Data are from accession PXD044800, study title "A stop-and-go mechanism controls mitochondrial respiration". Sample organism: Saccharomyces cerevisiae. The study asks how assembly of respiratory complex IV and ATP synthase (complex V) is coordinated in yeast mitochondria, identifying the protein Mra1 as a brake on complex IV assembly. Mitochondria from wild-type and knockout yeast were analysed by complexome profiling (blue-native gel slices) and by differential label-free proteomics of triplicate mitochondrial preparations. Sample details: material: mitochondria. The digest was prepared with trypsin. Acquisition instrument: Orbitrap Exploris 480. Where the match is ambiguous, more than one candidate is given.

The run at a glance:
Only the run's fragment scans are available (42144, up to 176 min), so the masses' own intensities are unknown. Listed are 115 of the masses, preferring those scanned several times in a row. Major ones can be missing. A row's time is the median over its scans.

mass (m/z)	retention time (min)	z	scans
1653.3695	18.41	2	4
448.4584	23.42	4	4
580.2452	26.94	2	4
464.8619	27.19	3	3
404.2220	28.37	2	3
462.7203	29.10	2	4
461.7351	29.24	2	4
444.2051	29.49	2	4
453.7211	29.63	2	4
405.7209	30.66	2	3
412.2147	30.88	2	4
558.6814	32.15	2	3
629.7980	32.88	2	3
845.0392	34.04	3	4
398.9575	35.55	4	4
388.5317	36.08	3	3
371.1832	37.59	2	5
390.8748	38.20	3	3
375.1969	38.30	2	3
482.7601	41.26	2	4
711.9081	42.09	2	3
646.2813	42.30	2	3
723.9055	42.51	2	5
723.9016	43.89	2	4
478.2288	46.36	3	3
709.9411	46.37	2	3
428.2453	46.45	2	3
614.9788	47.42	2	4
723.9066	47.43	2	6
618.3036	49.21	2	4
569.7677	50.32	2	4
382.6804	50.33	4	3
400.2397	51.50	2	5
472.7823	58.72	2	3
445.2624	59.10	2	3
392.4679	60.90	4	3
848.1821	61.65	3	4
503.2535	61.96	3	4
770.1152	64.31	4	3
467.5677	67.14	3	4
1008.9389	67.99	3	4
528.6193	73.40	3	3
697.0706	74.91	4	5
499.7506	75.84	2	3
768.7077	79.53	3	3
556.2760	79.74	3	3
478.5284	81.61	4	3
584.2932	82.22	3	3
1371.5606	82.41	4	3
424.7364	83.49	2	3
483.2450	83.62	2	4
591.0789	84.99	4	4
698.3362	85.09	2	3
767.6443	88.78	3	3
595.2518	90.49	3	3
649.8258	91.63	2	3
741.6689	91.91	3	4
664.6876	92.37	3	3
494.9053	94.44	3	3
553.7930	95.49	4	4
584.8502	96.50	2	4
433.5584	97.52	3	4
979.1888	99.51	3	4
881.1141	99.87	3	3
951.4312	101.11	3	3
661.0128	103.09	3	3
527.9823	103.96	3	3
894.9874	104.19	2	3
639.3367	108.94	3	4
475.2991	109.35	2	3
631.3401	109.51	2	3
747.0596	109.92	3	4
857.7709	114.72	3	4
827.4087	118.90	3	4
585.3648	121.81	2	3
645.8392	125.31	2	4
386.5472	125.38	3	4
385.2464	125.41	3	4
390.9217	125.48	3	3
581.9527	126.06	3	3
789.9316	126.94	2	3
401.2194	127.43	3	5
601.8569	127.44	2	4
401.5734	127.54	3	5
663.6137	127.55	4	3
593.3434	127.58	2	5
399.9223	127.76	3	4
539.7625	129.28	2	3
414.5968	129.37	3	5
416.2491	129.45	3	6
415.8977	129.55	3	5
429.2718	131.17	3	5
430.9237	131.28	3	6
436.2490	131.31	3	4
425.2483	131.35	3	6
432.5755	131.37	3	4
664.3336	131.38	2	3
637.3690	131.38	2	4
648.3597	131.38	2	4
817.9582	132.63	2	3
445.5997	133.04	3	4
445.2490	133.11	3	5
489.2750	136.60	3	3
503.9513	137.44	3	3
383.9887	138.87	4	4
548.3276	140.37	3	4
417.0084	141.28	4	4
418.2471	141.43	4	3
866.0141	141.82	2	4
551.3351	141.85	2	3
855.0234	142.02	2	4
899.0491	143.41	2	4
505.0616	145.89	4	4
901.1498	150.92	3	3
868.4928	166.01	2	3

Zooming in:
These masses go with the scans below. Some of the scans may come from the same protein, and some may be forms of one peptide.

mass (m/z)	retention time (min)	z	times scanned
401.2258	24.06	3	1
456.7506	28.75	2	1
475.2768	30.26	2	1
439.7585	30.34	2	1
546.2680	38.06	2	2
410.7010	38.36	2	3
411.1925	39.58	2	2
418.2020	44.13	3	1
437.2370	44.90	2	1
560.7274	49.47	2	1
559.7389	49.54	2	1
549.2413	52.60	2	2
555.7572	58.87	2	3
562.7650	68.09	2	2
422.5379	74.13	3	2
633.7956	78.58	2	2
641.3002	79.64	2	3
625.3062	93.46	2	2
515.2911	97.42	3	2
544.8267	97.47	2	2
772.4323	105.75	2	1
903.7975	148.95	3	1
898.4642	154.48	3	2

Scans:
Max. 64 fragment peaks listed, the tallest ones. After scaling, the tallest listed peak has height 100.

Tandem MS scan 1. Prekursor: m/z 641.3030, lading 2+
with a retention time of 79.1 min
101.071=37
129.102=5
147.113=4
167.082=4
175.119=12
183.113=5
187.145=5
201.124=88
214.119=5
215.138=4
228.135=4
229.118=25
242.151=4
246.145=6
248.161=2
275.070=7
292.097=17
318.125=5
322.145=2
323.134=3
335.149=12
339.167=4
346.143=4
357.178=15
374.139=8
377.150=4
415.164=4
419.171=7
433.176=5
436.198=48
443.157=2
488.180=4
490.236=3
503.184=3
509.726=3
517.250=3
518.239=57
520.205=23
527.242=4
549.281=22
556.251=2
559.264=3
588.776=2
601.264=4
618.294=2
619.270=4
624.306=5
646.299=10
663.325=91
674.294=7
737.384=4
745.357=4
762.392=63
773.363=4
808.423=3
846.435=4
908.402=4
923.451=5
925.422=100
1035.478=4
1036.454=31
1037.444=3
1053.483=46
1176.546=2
Fragment assignments: 175.119 (y1), 335.149 (y2), 436.198 (y3), 549.281 (y4), 663.325 (y5), 762.392 (y6), 925.422 (y7), 1053.483 (y8), 527.242 (y8++), 229.118 (b2), 357.178 (b3), 520.205 (b4), 619.270 (b5), 318.125 (y2-NH3), 419.171 (y3-NH3), 646.299 (y5-NH3), 908.402 (y7-NH3), 1035.478 (y8-H2O), 1036.454 (y8-NH3), 518.239 (y8-H2O++), 339.167 (b3-H2O), 503.184 (b4-NH3), 601.264 (b5-H2O), 201.124 (a2), 187.145 (internal IT-CO), 214.119 (internal VN), 215.138 (internal IT), 228.135 (internal NI), 242.151 (internal LQ), 292.097 (internal QM(+31.99)), 377.150 (internal M(+31.99)VN), 490.236 (internal M(+31.99)VNI), 101.071 (imm Q)
Interpretation: DLQM(+31.99)VNITC(+57.02)R, 0.90
From: Prohibitin-2 (PHB2, P50085)

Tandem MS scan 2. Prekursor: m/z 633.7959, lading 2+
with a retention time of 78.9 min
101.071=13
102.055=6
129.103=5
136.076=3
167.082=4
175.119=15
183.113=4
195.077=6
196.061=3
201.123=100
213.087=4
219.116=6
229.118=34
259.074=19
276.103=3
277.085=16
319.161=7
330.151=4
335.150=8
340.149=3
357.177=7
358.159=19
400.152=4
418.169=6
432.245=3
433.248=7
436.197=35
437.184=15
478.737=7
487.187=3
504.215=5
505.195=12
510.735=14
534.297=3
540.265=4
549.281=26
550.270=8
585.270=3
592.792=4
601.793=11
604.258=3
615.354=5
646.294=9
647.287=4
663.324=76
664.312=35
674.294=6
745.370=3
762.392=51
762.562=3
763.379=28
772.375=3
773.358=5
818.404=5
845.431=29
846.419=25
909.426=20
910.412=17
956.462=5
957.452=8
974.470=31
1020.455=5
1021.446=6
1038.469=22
Relative to scan 1, the neutral mass is about 15.01 Da lighter. Recurring here: scan 1's b2, y1, y2, y3, y4, y5 and y6. Moved by the same mass: that scan's b4 to 505.195, b5 to 604.258, y8 to 1038.469.
Fragment assignments: 175.119 (y1), 335.150 (y2), 436.197 (y3), 549.281 (y4), 663.324 (y5), 762.392 (y6), 909.426 (y7), 1038.469 (y8), 229.118 (b2), 358.159 (b3), 505.195 (b4), 604.258 (b5), 646.294 (y5-NH3), 745.370 (y6-NH3), 845.431 (y7-CH4SO), 974.470 (y8-CH4SO), 1020.455 (y8-H2O), 1021.446 (y8-NH3), 510.735 (y8-H2O++), 340.149 (b3-H2O), 487.187 (b4-H2O), 540.265 (b5-CH4SO), 201.123 (a2), 601.793 (precursor-CH4SO++), 277.085 (internal Q(+0.98)M(+15.99))
Interpretation: DLQ(+0.98)M(+15.99)VNITC(+57.02)R, 0.90; or DLQM(+15.99)VN(+0.98)ITC(+57.02)R, 0.10
Localization is not certain.
From: Prohibitin-2 (PHB2, P50085)

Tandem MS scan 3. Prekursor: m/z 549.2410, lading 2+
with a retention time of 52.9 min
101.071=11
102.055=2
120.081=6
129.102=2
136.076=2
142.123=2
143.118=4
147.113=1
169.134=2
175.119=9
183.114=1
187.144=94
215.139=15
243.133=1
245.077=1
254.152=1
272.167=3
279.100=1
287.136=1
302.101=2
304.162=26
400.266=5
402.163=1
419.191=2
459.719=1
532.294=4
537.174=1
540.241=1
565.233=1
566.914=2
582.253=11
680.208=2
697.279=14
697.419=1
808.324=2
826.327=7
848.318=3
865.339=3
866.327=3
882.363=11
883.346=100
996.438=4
Fragment assignments: 175.119 (y1), 304.162 (y2), 419.191 (y3), 582.253 (y4), 697.279 (y5), 826.327 (y6), 883.346 (y7), 996.438 (y8), 215.139 (b2), 287.136 (y2-NH3), 402.163 (y3-NH3), 565.233 (y4-NH3), 808.324 (y6-H2O), 865.339 (y7-H2O), 866.327 (y7-NH3), 254.152 (b3-H2O), 187.144 (a2), 540.241 (precursor-H2O++), 245.077 (internal Q(+0.98)D), 279.100 (internal DY), 302.101 (internal GQ(+0.98)D), 102.055 (imm E), 136.076 (imm Y)
Interpretation: TLGQ(+0.98)DYDER, 0.99
From: Prohibitin-2 (PHB2, P50085)

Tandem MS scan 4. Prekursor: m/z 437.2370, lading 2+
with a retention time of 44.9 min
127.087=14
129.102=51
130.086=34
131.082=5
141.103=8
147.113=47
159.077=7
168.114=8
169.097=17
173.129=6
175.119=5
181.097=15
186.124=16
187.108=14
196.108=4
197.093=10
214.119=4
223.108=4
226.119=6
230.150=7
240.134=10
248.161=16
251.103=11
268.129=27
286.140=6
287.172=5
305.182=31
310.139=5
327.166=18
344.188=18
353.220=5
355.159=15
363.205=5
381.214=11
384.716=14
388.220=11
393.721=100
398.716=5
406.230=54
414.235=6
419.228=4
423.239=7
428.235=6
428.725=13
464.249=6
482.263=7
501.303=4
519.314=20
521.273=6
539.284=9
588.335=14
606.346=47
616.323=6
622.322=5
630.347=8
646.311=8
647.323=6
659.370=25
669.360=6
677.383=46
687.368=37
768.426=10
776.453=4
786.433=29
Fragment assignments: 147.113 (y1), 248.161 (y2), 305.182 (y3), 406.230 (y4), 519.314 (y5), 606.346 (y6), 677.383 (y7), 776.453 (y8), 197.093 (b2), 268.129 (b3), 355.159 (b4), 129.102 (y1-H2O), 130.086 (y1-NH3), 230.150 (y2-H2O), 287.172 (y3-H2O), 388.220 (y4-H2O), 501.303 (y5-H2O), 588.335 (y6-H2O), 659.370 (y7-H2O), 251.103 (b3-NH3), 169.097 (a2), 240.134 (a3), 327.166 (a4), 428.235 (precursor-H2O++), 428.725 (precursor-NH3++), 131.082 (internal AS-CO), 159.077 (internal AS)
Interpretation: N(-17.03)VASLTGTK, 0.90
From: Prohibitin-2 (PHB2, P50085)

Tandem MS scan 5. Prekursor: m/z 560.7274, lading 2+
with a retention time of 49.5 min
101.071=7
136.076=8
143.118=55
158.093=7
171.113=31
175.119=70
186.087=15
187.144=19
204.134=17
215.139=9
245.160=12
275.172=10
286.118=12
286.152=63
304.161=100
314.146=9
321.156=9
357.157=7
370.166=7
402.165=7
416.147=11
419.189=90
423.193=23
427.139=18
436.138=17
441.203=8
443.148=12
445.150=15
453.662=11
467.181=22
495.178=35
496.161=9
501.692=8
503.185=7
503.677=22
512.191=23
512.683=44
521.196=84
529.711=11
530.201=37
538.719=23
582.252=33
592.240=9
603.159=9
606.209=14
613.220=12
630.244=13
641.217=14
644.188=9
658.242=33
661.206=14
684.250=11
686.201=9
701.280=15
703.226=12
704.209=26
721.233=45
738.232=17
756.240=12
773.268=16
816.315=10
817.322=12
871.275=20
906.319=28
Against scan 3, the neutral mass is about 22.97 Da heavier. The peaks in common include scan 3's b2, y1, y2, y3 and y4. Moved by the same mass: that scan's y7 to 906.319.
Fragment assignments: 175.119 (y1), 304.161 (y2), 419.189 (y3), 582.252 (y4), 721.233 (y5), 906.319 (y7), 453.662 (y7++), 215.139 (b2), 158.093 (y1-NH3), 286.152 (y2-H2O), 402.165 (y3-NH3), 703.226 (y5-H2O), 704.209 (y5-NH3), 416.147 (y6-H2O++), 445.150 (y7-NH3++), 501.692 (y8-NH3++), 521.196 (b5-H2O), 187.144 (a2), 143.118 (internal LG-CO), 171.113 (internal LG), 186.087 (internal GQ), 101.071 (imm Q), 136.076 (imm Y)
Interpretation: TLGQDYDER plus an aluminium ion in place of three protons (+23.958 Da), site not determined, 0.90
From: Prohibitin-2 (PHB2, P50085)

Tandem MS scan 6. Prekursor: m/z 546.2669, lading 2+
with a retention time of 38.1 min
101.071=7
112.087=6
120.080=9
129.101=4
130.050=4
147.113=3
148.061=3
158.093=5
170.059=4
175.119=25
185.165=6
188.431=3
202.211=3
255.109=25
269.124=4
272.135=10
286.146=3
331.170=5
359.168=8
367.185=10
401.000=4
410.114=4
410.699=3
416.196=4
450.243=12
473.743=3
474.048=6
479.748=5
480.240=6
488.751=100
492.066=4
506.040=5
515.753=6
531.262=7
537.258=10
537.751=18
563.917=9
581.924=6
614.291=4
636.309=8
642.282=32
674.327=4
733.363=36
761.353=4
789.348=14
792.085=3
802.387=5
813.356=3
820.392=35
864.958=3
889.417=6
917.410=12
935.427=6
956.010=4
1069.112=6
Fragment assignments: 175.119 (y1), 450.243 (y3), 636.309 (y5), 733.363 (y6), 367.185 (y6++), 820.392 (y7), 410.699 (y7++), 488.751 (y8++), 272.135 (b2), 359.168 (b3), 642.282 (b6), 789.348 (b7), 917.410 (b8), 158.093 (y1-NH3), 802.387 (y7-H2O), 479.748 (y8-H2O++), 480.240 (y8-NH3++), 255.109 (b2-NH3), 331.170 (a3), 614.291 (a6), 761.353 (a7), 889.417 (a8), 537.258 (precursor-H2O++), 537.751 (precursor-NH3++), 101.071 (imm Q), 112.087 (imm R-NH3), 120.080 (imm F)
Interpretation: N(+0.98)RSPGEFQR, 0.99
From: Prohibitin-2 (PHB2, P50085)

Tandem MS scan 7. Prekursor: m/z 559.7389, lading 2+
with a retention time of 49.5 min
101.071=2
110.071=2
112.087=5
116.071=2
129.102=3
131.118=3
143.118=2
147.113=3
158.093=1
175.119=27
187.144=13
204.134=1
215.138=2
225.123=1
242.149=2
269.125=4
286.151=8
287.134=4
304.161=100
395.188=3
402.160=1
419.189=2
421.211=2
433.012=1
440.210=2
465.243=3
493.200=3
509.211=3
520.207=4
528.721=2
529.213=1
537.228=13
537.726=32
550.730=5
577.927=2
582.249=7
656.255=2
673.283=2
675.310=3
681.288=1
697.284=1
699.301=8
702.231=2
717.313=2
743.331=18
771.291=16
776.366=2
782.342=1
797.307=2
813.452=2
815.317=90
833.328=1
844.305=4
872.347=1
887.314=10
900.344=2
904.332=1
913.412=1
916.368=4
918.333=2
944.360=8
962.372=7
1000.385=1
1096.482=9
Against scan 5, this peptide measures about 1.98 Da lighter. Shared peaks include scan 5's b2, y1, y2, y3 and y4. Shifted by that mass: scan 5's y7 to 904.332.
Fragment assignments: 175.119 (y1), 304.161 (y2), 419.189 (y3), 582.249 (y4), 904.332 (y7), 509.211 (y8++), 215.138 (b2), 537.228 (b5), 815.317 (b7), 944.360 (b8), 158.093 (y1-NH3), 286.151 (y2-H2O), 287.134 (y2-NH3), 402.160 (y3-NH3), 702.231 (y5-NH3), 887.314 (y7-NH3), 797.307 (b7-H2O), 187.144 (a2), 916.368 (a8), 550.730 (precursor-H2O++), 101.071 (imm Q), 112.087 (imm R-NH3)
Interpretation: TLGQDYDER, carrying a sodium ion in place of a proton (+21.982 Da) at an undetermined site, 0.90
From: Prohibitin-2 (PHB2, P50085)

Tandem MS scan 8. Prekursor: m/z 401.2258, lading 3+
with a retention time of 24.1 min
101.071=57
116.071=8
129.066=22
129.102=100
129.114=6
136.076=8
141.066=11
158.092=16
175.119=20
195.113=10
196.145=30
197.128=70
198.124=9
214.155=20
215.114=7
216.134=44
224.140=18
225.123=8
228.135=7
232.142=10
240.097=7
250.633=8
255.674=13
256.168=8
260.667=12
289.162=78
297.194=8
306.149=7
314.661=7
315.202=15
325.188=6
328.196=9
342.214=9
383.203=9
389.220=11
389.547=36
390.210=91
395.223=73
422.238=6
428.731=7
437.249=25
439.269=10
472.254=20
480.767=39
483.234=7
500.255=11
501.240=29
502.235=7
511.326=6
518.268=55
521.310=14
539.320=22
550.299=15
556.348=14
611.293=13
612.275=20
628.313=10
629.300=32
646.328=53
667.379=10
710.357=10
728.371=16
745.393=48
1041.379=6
Fragment assignments: 175.119 (y1), 232.142 (y2), 289.162 (y3), 390.210 (y4), 518.268 (y5), 646.328 (y6), 745.393 (y7), 437.249 (y8++), 480.767 (y9++), 556.348 (b5), 158.092 (y1-NH3), 215.114 (y2-NH3), 500.255 (y5-H2O), 501.240 (y5-NH3), 250.633 (y5-H2O++), 628.313 (y6-H2O), 629.300 (y6-NH3), 314.661 (y6-H2O++), 728.371 (y7-NH3), 428.731 (y8-NH3++), 472.254 (y9-NH3++), 224.140 (b2-H2O), 225.123 (b2-NH3), 439.269 (b4-H2O), 539.320 (b5-NH3), 667.379 (b6-NH3), 101.071 (a1), 214.155 (a2), 395.223 (precursor-H2O+++), 198.124 (internal SK-H2O), 216.134 (internal SK), 228.135 (internal VQ), 297.194 (internal SKV-H2O), 315.202 (internal SKV), 129.114 (imm R)
Interpretation: QLSKVQQTGGR, 0.99
From: Prohibitin-2 (PHB2, P50085)

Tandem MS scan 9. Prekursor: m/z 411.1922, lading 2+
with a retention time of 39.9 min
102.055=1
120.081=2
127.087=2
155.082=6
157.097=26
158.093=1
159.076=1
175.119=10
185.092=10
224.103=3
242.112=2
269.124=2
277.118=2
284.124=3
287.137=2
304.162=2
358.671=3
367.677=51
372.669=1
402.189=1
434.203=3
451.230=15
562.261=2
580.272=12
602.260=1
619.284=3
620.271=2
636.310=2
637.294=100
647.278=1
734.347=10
Fragment assignments: 175.119 (y1), 304.162 (y2), 451.230 (y3), 580.272 (y4), 637.294 (y5), 734.347 (y6), 367.677 (y6++), 185.092 (b2), 242.112 (b3), 158.093 (y1-NH3), 287.137 (y2-NH3), 434.203 (y3-NH3), 562.261 (y4-H2O), 619.284 (y5-H2O), 620.271 (y5-NH3), 358.671 (y6-H2O++), 224.103 (b3-H2O), 157.097 (a2), 402.189 (precursor-H2O++), 127.087 (internal PG-CO), 155.082 (internal PG), 277.118 (internal EF), 284.124 (internal PGE), 102.055 (imm E), 120.081 (imm F)
Interpretation: SPGEFQ(+0.98)R, 0.99
From: Prohibitin-2 (PHB2, P50085)

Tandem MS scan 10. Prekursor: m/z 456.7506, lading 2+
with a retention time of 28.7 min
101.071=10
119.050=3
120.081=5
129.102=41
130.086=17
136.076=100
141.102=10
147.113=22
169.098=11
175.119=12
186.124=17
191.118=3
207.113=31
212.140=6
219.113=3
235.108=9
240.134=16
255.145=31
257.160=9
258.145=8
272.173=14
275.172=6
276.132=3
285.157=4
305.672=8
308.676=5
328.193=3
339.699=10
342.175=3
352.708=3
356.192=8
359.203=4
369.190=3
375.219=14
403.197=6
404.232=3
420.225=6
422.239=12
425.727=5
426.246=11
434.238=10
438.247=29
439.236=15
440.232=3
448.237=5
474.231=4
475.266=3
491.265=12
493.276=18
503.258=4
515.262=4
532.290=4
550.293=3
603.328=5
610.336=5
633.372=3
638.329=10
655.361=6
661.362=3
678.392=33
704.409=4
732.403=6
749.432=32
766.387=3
Fragment assignments: 147.113 (y1), 275.172 (y2), 422.239 (y3), 493.276 (y4), 678.392 (y5), 339.699 (y5++), 749.432 (y6), 375.219 (y6++), 235.108 (b2), 420.225 (b3), 491.265 (b4), 638.329 (b5), 766.387 (b6), 129.102 (y1-H2O), 130.086 (y1-NH3), 257.160 (y2-H2O), 258.145 (y2-NH3), 404.232 (y3-H2O), 475.266 (y4-H2O), 661.362 (y5-NH3), 732.403 (y6-NH3), 403.197 (b3-NH3), 474.231 (b4-NH3), 207.113 (a2), 610.336 (a5), 448.237 (precursor-NH3++), 191.118 (internal AF-CO), 219.113 (internal AF), 532.290 (internal K(+57.02)AFQ), 101.071 (imm Q), 120.081 (imm F), 136.076 (imm Y)
Interpretation: YAK(+57.02)AFQK, 0.90
From: Prohibitin-2 (PHB2, P50085)

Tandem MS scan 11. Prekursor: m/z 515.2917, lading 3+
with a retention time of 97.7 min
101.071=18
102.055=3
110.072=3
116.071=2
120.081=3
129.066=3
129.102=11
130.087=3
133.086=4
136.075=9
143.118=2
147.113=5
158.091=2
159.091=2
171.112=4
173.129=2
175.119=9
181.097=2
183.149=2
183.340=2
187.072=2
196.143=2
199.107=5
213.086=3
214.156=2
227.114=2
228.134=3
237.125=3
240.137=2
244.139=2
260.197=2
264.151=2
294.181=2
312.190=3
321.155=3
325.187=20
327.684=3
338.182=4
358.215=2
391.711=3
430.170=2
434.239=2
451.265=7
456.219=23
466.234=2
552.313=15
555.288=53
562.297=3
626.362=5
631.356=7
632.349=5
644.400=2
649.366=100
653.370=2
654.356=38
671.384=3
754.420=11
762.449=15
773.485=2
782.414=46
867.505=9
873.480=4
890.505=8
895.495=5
Fragment assignments: 175.119 (y1), 338.182 (y2), 451.265 (y3), 552.313 (y4), 649.366 (y5), 325.187 (y5++), 762.449 (y6), 890.505 (y7), 244.139 (b2), 456.219 (b4), 555.288 (b5), 654.356 (b6), 327.684 (b6++), 782.414 (b7), 391.711 (b7++), 895.495 (b8), 158.091 (y1-NH3), 321.155 (y2-NH3), 434.239 (y3-NH3), 631.356 (y5-H2O), 873.480 (y7-NH3), 227.114 (b2-NH3), 626.362 (a6), 754.420 (a7), 867.505 (a8), 171.112 (internal PT-CO), 181.097 (internal PT-H2O), 199.107 (internal PT), 213.086 (internal PD), 228.134 (internal VQ), 294.181 (internal LPT-H2O), 312.190 (internal LPT), 101.071 (imm Q), 136.075 (imm Y)
Interpretation: SRPDVVQLPTIYR, 0.99
From: Prohibitin-2 (PHB2, P50085)

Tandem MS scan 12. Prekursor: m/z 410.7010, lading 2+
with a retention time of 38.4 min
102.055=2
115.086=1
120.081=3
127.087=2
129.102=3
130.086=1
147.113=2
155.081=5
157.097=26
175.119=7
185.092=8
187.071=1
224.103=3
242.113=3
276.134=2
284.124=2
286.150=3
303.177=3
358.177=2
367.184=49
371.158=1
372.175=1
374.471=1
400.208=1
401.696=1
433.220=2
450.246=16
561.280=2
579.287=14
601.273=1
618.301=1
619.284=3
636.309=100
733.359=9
Relative to scan 9, this peptide measures about 0.98 Da lighter. Shared peaks include that scan's b2, b3 and y1. Moved by the same mass: scan 9's y2 to 303.177, y3 to 450.246, y4 to 579.287, y5 to 636.309, y6 to 733.359.
Fragment assignments: 175.119 (y1), 303.177 (y2), 450.246 (y3), 579.287 (y4), 636.309 (y5), 733.359 (y6), 367.184 (y6++), 185.092 (b2), 242.113 (b3), 371.158 (b4), 286.150 (y2-NH3), 433.220 (y3-NH3), 561.280 (y4-H2O), 618.301 (y5-H2O), 619.284 (y5-NH3), 358.177 (y6-H2O++), 224.103 (b3-H2O), 157.097 (a2), 401.696 (precursor-H2O++), 127.087 (internal PG-CO), 155.081 (internal PG), 187.071 (internal GE), 276.134 (internal FQ), 284.124 (internal PGE), 102.055 (imm E), 120.081 (imm F)
Interpretation: SPGEFQR, 0.99
From: Prohibitin-2 (PHB2, P50085)

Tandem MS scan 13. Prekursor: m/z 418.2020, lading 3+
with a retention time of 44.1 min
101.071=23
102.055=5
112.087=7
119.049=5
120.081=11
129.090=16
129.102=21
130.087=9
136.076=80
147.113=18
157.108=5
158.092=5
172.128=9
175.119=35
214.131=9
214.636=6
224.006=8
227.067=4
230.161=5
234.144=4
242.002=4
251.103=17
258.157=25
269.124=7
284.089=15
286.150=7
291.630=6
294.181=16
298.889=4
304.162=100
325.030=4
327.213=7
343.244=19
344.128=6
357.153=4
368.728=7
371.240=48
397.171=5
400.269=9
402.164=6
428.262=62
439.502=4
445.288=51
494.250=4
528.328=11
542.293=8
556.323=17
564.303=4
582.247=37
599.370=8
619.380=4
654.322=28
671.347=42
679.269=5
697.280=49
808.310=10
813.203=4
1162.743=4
Against scan 5, this peptide measures about 132.14 Da heavier. The peaks in common include that scan's y1, y2 and y4.
Fragment assignments: 175.119 (y1), 304.162 (y2), 582.247 (y4), 291.630 (y4++), 697.280 (y5), 258.157 (b2), 371.240 (b3), 428.262 (b4), 214.636 (b4++), 556.323 (b5), 671.347 (b6), 157.108 (y1-H2O), 158.092 (y1-NH3), 286.150 (y2-H2O), 402.164 (y3-NH3), 679.269 (y5-H2O), 808.310 (y6-NH3), 654.322 (b6-NH3), 230.161 (a2), 343.244 (a3), 400.269 (a4), 528.328 (a5), 101.071 (imm Q), 102.055 (imm E), 112.087 (imm R-NH3), 136.076 (imm Y)
Interpretation: RTLGQDYDER, 0.99
From: Prohibitin-2 (PHB2, P50085)

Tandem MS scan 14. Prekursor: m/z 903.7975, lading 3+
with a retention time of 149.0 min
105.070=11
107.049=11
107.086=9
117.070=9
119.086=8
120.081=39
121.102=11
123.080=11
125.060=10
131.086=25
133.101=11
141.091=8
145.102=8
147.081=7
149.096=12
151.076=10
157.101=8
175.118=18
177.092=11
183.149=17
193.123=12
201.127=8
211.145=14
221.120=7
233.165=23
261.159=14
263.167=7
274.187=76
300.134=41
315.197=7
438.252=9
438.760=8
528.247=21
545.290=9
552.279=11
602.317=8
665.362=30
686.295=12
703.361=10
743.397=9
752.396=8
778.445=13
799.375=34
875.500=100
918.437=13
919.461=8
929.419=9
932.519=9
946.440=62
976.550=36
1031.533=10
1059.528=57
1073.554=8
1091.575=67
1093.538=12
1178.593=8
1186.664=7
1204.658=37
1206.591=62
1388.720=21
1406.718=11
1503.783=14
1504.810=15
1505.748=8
Fragment assignments: 175.118 (y1), 274.187 (y2), 552.279 (y4), 665.362 (y5), 778.445 (y6), 875.500 (y7), 438.252 (y7++), 976.550 (y8), 1091.575 (y9), 1204.658 (y10), 1406.718 (y11), 1503.783 (y12), 752.396 (y12++), 261.159 (b2), 799.375 (b7), 946.440 (b8), 1059.528 (b9), 1206.591 (b10), 1073.554 (y9-H2O), 1388.720 (y11-H2O), 743.397 (y12-H2O++), 929.419 (b8-NH3), 233.165 (a2), 1031.533 (a9), 1178.593 (a10), 183.149 (internal PI-CO), 211.145 (internal PI), 300.134 (internal PW(+15.99)), 528.247 (internal PW(+15.99)LD), 545.290 (internal HFIF), 602.317 (internal PIIYD), 120.081 (imm F)
Interpretation: IFNEGTHFIFPW(+15.99)LDTPIIYDVR, 0.90
From: Prohibitin-2 (PHB2, P50085)

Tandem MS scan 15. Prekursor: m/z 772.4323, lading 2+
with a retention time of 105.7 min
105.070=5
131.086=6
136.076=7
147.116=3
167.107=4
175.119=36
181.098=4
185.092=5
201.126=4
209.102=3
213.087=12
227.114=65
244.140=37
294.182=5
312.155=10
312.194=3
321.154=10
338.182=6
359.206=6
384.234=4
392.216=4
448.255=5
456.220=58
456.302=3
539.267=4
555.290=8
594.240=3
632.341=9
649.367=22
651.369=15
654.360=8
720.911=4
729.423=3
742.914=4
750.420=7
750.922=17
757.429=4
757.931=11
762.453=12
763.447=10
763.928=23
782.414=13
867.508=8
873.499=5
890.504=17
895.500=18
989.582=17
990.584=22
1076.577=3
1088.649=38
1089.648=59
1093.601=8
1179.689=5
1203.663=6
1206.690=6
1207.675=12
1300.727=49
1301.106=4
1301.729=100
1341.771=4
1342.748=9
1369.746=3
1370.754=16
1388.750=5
Same neutral mass as scan 11, in a different charge state, but 8 min later. Recurring here: that scan's b6, b7, b8, y1, y2, y5, y6 and y7.
Fragment assignments: 175.119 (y1), 338.182 (y2), 649.367 (y5), 762.453 (y6), 890.504 (y7), 989.582 (y8), 1088.649 (y9), 1203.663 (y10), 1300.727 (y11), 244.140 (b2), 456.220 (b4), 555.290 (b5), 654.360 (b6), 782.414 (b7), 895.500 (b8), 448.255 (b8++), 1093.601 (b10), 1206.690 (b11), 1369.746 (b12), 321.154 (y2-NH3), 632.341 (y5-NH3), 227.114 (b2-NH3), 1076.577 (b10-NH3), 867.508 (a8), 763.928 (precursor-NH3++), 185.092 (internal PD-CO), 213.087 (internal PD), 294.182 (internal LPT-H2O), 312.155 (internal PDV), 312.194 (internal LPT), 136.076 (imm Y), 990.584 (y8 isotope)
Interpretation: SRPDVVQLPTIYR, 0.99
From: Prohibitin-2 (PHB2, P50085)

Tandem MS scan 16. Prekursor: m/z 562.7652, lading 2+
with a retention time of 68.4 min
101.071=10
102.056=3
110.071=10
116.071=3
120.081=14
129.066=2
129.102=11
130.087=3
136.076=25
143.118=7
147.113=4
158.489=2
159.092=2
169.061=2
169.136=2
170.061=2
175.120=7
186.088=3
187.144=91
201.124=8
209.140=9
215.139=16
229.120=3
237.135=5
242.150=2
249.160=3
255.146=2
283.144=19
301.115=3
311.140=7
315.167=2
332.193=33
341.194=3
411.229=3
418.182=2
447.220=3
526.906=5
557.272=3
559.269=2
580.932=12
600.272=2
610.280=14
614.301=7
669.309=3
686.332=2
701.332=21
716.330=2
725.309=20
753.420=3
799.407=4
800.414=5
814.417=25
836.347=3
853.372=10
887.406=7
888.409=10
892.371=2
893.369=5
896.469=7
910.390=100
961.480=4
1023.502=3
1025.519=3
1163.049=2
Compared with scan 5, this peptide measures about 4.08 Da heavier. Shared peaks include that scan's b2. Shifted by that mass: that scan's y5 to 725.309, y7 to 910.390.
Fragment assignments: 332.193 (y2), 447.220 (y3), 610.280 (y4), 725.309 (y5), 853.372 (y6), 910.390 (y7), 215.139 (b2), 315.167 (y2-NH3), 836.347 (y6-NH3), 418.182 (y6-H2O++), 893.369 (y7-NH3), 187.144 (a2), 186.088 (internal GQ), 301.115 (internal GQD), 101.071 (imm Q), 136.076 (imm Y)
Interpretation: TLGQDYDE(+14.02)R(+14.02), 0.70; or TLGQDYD(+14.02)E(+14.02)R, 0.20
Localization is not certain.
From: Prohibitin-2 (PHB2, P50085)

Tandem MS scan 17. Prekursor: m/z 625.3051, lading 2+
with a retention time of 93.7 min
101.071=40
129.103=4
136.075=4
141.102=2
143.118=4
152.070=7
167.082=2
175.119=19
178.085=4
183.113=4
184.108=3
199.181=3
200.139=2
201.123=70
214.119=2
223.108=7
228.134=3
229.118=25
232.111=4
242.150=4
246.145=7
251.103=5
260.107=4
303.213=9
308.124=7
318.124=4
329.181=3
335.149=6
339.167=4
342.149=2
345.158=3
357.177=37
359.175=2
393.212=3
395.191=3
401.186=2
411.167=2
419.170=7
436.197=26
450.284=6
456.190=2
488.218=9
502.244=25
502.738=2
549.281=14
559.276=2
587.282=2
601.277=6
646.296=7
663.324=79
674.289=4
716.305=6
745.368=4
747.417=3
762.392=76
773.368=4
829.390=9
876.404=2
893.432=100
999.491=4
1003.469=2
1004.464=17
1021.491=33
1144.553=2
Compared with scan 1, this peptide measures about 32.00 Da lighter. Recurring here: scan 1's b2, b3, y1, y2, y3, y4, y5 and y6. Moved by the same mass: scan 1's b4 to 488.218, b5 to 587.282, y7 to 893.432, y8 to 1021.491.
Fragment assignments: 175.119 (y1), 335.149 (y2), 436.197 (y3), 549.281 (y4), 663.324 (y5), 762.392 (y6), 893.432 (y7), 1021.491 (y8), 229.118 (b2), 357.177 (b3), 488.218 (b4), 587.282 (b5), 318.124 (y2-NH3), 419.170 (y3-NH3), 646.296 (y5-NH3), 745.368 (y6-NH3), 876.404 (y7-NH3), 1004.464 (y8-NH3), 502.244 (y8-H2O++), 502.738 (y8-NH3++), 559.276 (y9-NH3++), 339.167 (b3-H2O), 201.123 (a2), 329.181 (a3), 200.139 (internal NI-CO), 214.119 (internal VN), 228.134 (internal NI), 232.111 (internal QM-CO), 242.150 (internal LQ), 260.107 (internal QM), 345.158 (internal MVN), 359.175 (internal QMV), 101.071 (imm Q)
Interpretation: DLQMVNITC(+57.02)R, 0.99
From: Prohibitin-2 (PHB2, P50085)

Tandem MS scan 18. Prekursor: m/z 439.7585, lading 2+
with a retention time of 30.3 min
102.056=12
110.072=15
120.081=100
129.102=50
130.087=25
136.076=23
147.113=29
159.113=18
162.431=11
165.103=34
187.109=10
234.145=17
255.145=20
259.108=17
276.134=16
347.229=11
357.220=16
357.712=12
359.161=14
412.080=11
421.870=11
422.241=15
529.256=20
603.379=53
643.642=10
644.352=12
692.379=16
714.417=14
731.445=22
Fragment assignments: 147.113 (y1), 234.145 (y2), 347.229 (y3), 603.379 (y5), 731.445 (y6), 276.134 (b2), 129.102 (y1-H2O), 130.087 (y1-NH3), 714.417 (y6-NH3), 357.220 (y6-H2O++), 357.712 (y6-NH3++), 259.108 (b2-NH3), 120.081 (imm F)
Interpretation: FQKQLSK, 0.99
From: Prohibitin-2 (PHB2, P50085)

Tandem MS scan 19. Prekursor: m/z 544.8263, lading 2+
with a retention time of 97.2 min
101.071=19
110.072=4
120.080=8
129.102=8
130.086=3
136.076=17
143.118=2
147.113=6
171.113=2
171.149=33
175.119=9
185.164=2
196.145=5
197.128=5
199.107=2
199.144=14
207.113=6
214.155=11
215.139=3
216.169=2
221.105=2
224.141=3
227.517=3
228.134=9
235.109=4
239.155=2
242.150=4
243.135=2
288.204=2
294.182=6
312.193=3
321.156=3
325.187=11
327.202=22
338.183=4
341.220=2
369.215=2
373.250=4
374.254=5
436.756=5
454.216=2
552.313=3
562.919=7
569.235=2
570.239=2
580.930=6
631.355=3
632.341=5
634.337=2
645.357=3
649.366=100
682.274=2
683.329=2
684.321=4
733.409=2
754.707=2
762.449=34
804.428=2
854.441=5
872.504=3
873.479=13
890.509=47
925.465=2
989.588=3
Against scan 15, this peptide measures about 455.21 Da lighter. Shared peaks include scan 15's y1, y2, y5, y6 and y7. Moved by the same mass: that scan's b6 to 199.144 (b2 here), b7 to 327.202 (b3 here).
Fragment assignments: 175.119 (y1), 338.183 (y2), 552.313 (y4), 649.366 (y5), 325.187 (y5++), 762.449 (y6), 890.509 (y7), 199.144 (b2), 327.202 (b3), 321.156 (y2-NH3), 631.355 (y5-H2O), 632.341 (y5-NH3), 872.504 (y7-H2O), 873.479 (y7-NH3), 436.756 (y7-H2O++), 171.149 (a2), 171.113 (internal PT-CO), 197.128 (internal TI-H2O), 199.107 (internal PT), 214.155 (internal QL-CO), 215.139 (internal TI), 228.134 (internal VQ), 242.150 (internal QL), 294.182 (internal LPT-H2O), 312.193 (internal LPT), 341.220 (internal VQL), 101.071 (imm Q), 136.076 (imm Y)
Interpretation: VVQLPTIYR, 0.99
From: Prohibitin-2 (PHB2, P50085)

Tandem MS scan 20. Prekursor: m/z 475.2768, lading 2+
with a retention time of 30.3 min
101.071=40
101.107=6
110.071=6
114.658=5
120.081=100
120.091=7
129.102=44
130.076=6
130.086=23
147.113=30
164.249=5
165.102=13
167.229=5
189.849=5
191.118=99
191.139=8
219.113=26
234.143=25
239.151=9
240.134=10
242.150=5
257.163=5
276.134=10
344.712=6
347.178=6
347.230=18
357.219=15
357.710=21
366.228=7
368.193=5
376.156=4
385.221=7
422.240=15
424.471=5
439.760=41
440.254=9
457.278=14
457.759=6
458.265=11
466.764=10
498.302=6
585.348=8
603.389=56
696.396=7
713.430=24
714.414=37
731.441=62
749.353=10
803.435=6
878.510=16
Compared with scan 18, the neutral mass is about 71.04 Da heavier. Shared peaks include that scan's y1, y2, y3, y5 and y6. Shifted by that mass: scan 18's b2 to 347.178 (b3 here).
Fragment assignments: 147.113 (y1), 234.143 (y2), 347.230 (y3), 603.389 (y5), 731.441 (y6), 366.228 (y6++), 878.510 (y7), 439.760 (y7++), 219.113 (b2), 347.178 (b3), 803.435 (b7), 129.102 (y1-H2O), 130.086 (y1-NH3), 457.278 (y4-H2O), 458.265 (y4-NH3), 713.430 (y6-H2O), 714.414 (y6-NH3), 357.219 (y6-H2O++), 357.710 (y6-NH3++), 191.118 (a2), 466.764 (precursor-NH3++), 242.150 (internal QL), 257.163 (internal QK), 276.134 (internal FQ), 385.221 (internal QKQ), 498.302 (internal QKQL), 101.071 (imm Q), 101.107 (imm K), 120.081 (imm F)
Interpretation: AFQKQLSK, 0.99
From: Prohibitin-2 (PHB2, P50085)

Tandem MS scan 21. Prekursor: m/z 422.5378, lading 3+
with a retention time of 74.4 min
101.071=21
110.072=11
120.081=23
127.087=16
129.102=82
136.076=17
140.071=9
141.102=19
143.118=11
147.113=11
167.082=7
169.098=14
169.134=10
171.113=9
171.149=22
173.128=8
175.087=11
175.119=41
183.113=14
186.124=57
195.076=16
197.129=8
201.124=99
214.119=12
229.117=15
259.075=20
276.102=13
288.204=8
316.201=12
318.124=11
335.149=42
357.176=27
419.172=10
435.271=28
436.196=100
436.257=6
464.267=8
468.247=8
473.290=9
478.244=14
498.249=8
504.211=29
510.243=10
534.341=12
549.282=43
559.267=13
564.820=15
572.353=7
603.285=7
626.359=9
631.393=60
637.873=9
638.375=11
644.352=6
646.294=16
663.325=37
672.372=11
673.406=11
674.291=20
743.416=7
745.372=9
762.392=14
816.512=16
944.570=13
Against scan 2, this peptide measures about 0.99 Da lighter. The peaks in common include scan 2's b2, y1, y2, y3, y4, y5 and y6. Moved by the same mass: scan 2's b3 to 357.176, b4 to 504.211, b5 to 603.285.
Fragment assignments: 175.119 (y1), 335.149 (y2), 436.196 (y3), 549.282 (y4), 663.325 (y5), 762.392 (y6), 229.117 (b2), 357.176 (b3), 504.211 (b4), 603.285 (b5), 318.124 (y2-NH3), 419.172 (y3-NH3), 646.294 (y5-NH3), 745.372 (y6-NH3), 510.243 (y8-H2O++), 201.124 (a2), 186.124 (internal VN-CO), 214.119 (internal VN), 276.102 (internal QM(+15.99)), 101.071 (imm Q)
Interpretation: DLQM(+15.99)VNITC(+57.02)R, 0.99
From: Prohibitin-2 (PHB2, P50085)

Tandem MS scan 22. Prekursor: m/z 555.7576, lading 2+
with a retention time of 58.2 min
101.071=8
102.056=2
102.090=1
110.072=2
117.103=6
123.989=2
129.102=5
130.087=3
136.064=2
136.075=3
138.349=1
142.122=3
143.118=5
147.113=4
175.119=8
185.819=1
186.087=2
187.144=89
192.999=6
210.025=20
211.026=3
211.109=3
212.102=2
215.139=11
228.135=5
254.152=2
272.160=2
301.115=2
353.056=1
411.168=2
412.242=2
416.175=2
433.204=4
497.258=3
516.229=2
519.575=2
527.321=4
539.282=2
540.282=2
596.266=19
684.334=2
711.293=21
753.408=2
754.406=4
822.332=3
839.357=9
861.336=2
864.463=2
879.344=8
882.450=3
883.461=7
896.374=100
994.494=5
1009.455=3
Fragment assignments: none
Interpretation: no peptide assigned

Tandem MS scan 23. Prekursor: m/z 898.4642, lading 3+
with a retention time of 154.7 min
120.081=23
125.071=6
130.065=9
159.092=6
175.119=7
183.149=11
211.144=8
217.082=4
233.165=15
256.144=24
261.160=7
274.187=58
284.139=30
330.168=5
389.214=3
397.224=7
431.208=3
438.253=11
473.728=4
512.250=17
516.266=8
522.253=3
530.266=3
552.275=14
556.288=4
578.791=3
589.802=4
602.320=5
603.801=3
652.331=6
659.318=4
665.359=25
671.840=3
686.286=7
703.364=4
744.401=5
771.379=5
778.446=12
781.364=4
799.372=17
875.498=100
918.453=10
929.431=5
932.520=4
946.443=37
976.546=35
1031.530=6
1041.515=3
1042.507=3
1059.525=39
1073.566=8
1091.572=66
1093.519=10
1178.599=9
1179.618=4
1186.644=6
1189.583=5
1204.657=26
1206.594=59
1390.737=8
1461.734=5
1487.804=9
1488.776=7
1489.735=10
Against scan 14, this peptide measures about 16.00 Da lighter. Recurring here: scan 14's y4, y5, y6, y7, y7++, y8, y9 and y10. Shifted by that mass, divided by the ion's charge: scan 14's y11 to 1390.737, y12++ to 744.401.
Fragment assignments: 175.119 (y1), 274.187 (y2), 389.214 (y3), 552.275 (y4), 665.359 (y5), 778.446 (y6), 875.498 (y7), 438.253 (y7++), 976.546 (y8), 1091.572 (y9), 1204.657 (y10), 1390.737 (y11), 744.401 (y12++), 261.160 (b2), 799.372 (b7), 946.443 (b8), 473.728 (b8++), 1059.525 (b9), 530.266 (b9++), 1206.594 (b10), 603.801 (b10++), 652.331 (b11++), 1489.735 (b12), 1073.566 (y9-H2O), 1186.644 (y10-H2O), 781.364 (b7-H2O), 1041.515 (b9-H2O), 1042.507 (b9-NH3), 233.165 (a2), 771.379 (a7), 918.453 (a8), 1031.530 (a9), 1178.599 (a10), 1461.734 (a12), 183.149 (internal PI-CO), 211.144 (internal PI), 217.082 (internal DT), 256.144 (internal PW-CO), 284.139 (internal PW), 330.168 (internal LDT), 397.224 (internal PWL), 431.208 (internal FPW), 512.250 (internal PWLD), 602.320 (internal PIIYD), 120.081 (imm F), 159.092 (imm W)
Interpretation: IFNEGTHFIFPWLDTPIIYDVR, 0.99
From: Prohibitin-2 (PHB2, P50085)

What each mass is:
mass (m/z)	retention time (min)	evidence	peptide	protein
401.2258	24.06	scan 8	QLSKVQQTGGR	PHB2
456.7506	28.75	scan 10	YAK(+57.02)AFQK	PHB2
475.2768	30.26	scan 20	AFQKQLSK	PHB2
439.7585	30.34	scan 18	FQKQLSK	PHB2
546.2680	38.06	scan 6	N(+0.98)RSPGEFQR	PHB2
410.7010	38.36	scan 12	SPGEFQR	PHB2
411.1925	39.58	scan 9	SPGEFQ(+0.98)R	PHB2
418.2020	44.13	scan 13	RTLGQDYDER	PHB2
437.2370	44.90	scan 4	N(-17.03)VASLTGTK	PHB2
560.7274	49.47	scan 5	TLGQDYDER and an aluminium ion in place of three protons (+23.958 Da), position not fixed by the fragments	PHB2
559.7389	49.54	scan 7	TLGQDYDER + a sodium ion in place of a proton (+21.982 Da) (site open)	PHB2
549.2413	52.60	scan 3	TLGQ(+0.98)DYDER	PHB2
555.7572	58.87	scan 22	not assigned	-
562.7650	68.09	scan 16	TLGQDYDE(+14.02)R(+14.02) (site uncertain)	PHB2
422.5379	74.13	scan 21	DLQM(+15.99)VNITC(+57.02)R	PHB2
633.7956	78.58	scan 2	DLQ(+0.98)M(+15.99)VNITC(+57.02)R (site uncertain)	PHB2
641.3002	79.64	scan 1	DLQM(+31.99)VNITC(+57.02)R	PHB2
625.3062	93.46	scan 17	DLQMVNITC(+57.02)R	PHB2
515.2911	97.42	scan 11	SRPDVVQLPTIYR	PHB2
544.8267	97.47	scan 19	VVQLPTIYR	PHB2
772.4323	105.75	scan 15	SRPDVVQLPTIYR	PHB2
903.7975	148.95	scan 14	IFNEGTHFIFPW(+15.99)LDTPIIYDVR	PHB2
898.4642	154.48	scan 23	IFNEGTHFIFPWLDTPIIYDVR	PHB2

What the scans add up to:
- Scans 1, 2, 3, 4, 5, 6, 7, 8, 9, 10, 11, 12, 13, 14, 15, 16, 17, 18, 19, 20, 21 and 23: 13 peptides of Prohibitin-2 (PHB2, P50085). These scans cover residues 2-28, 80-101, 106-124 and 127-148 of its 310 residues.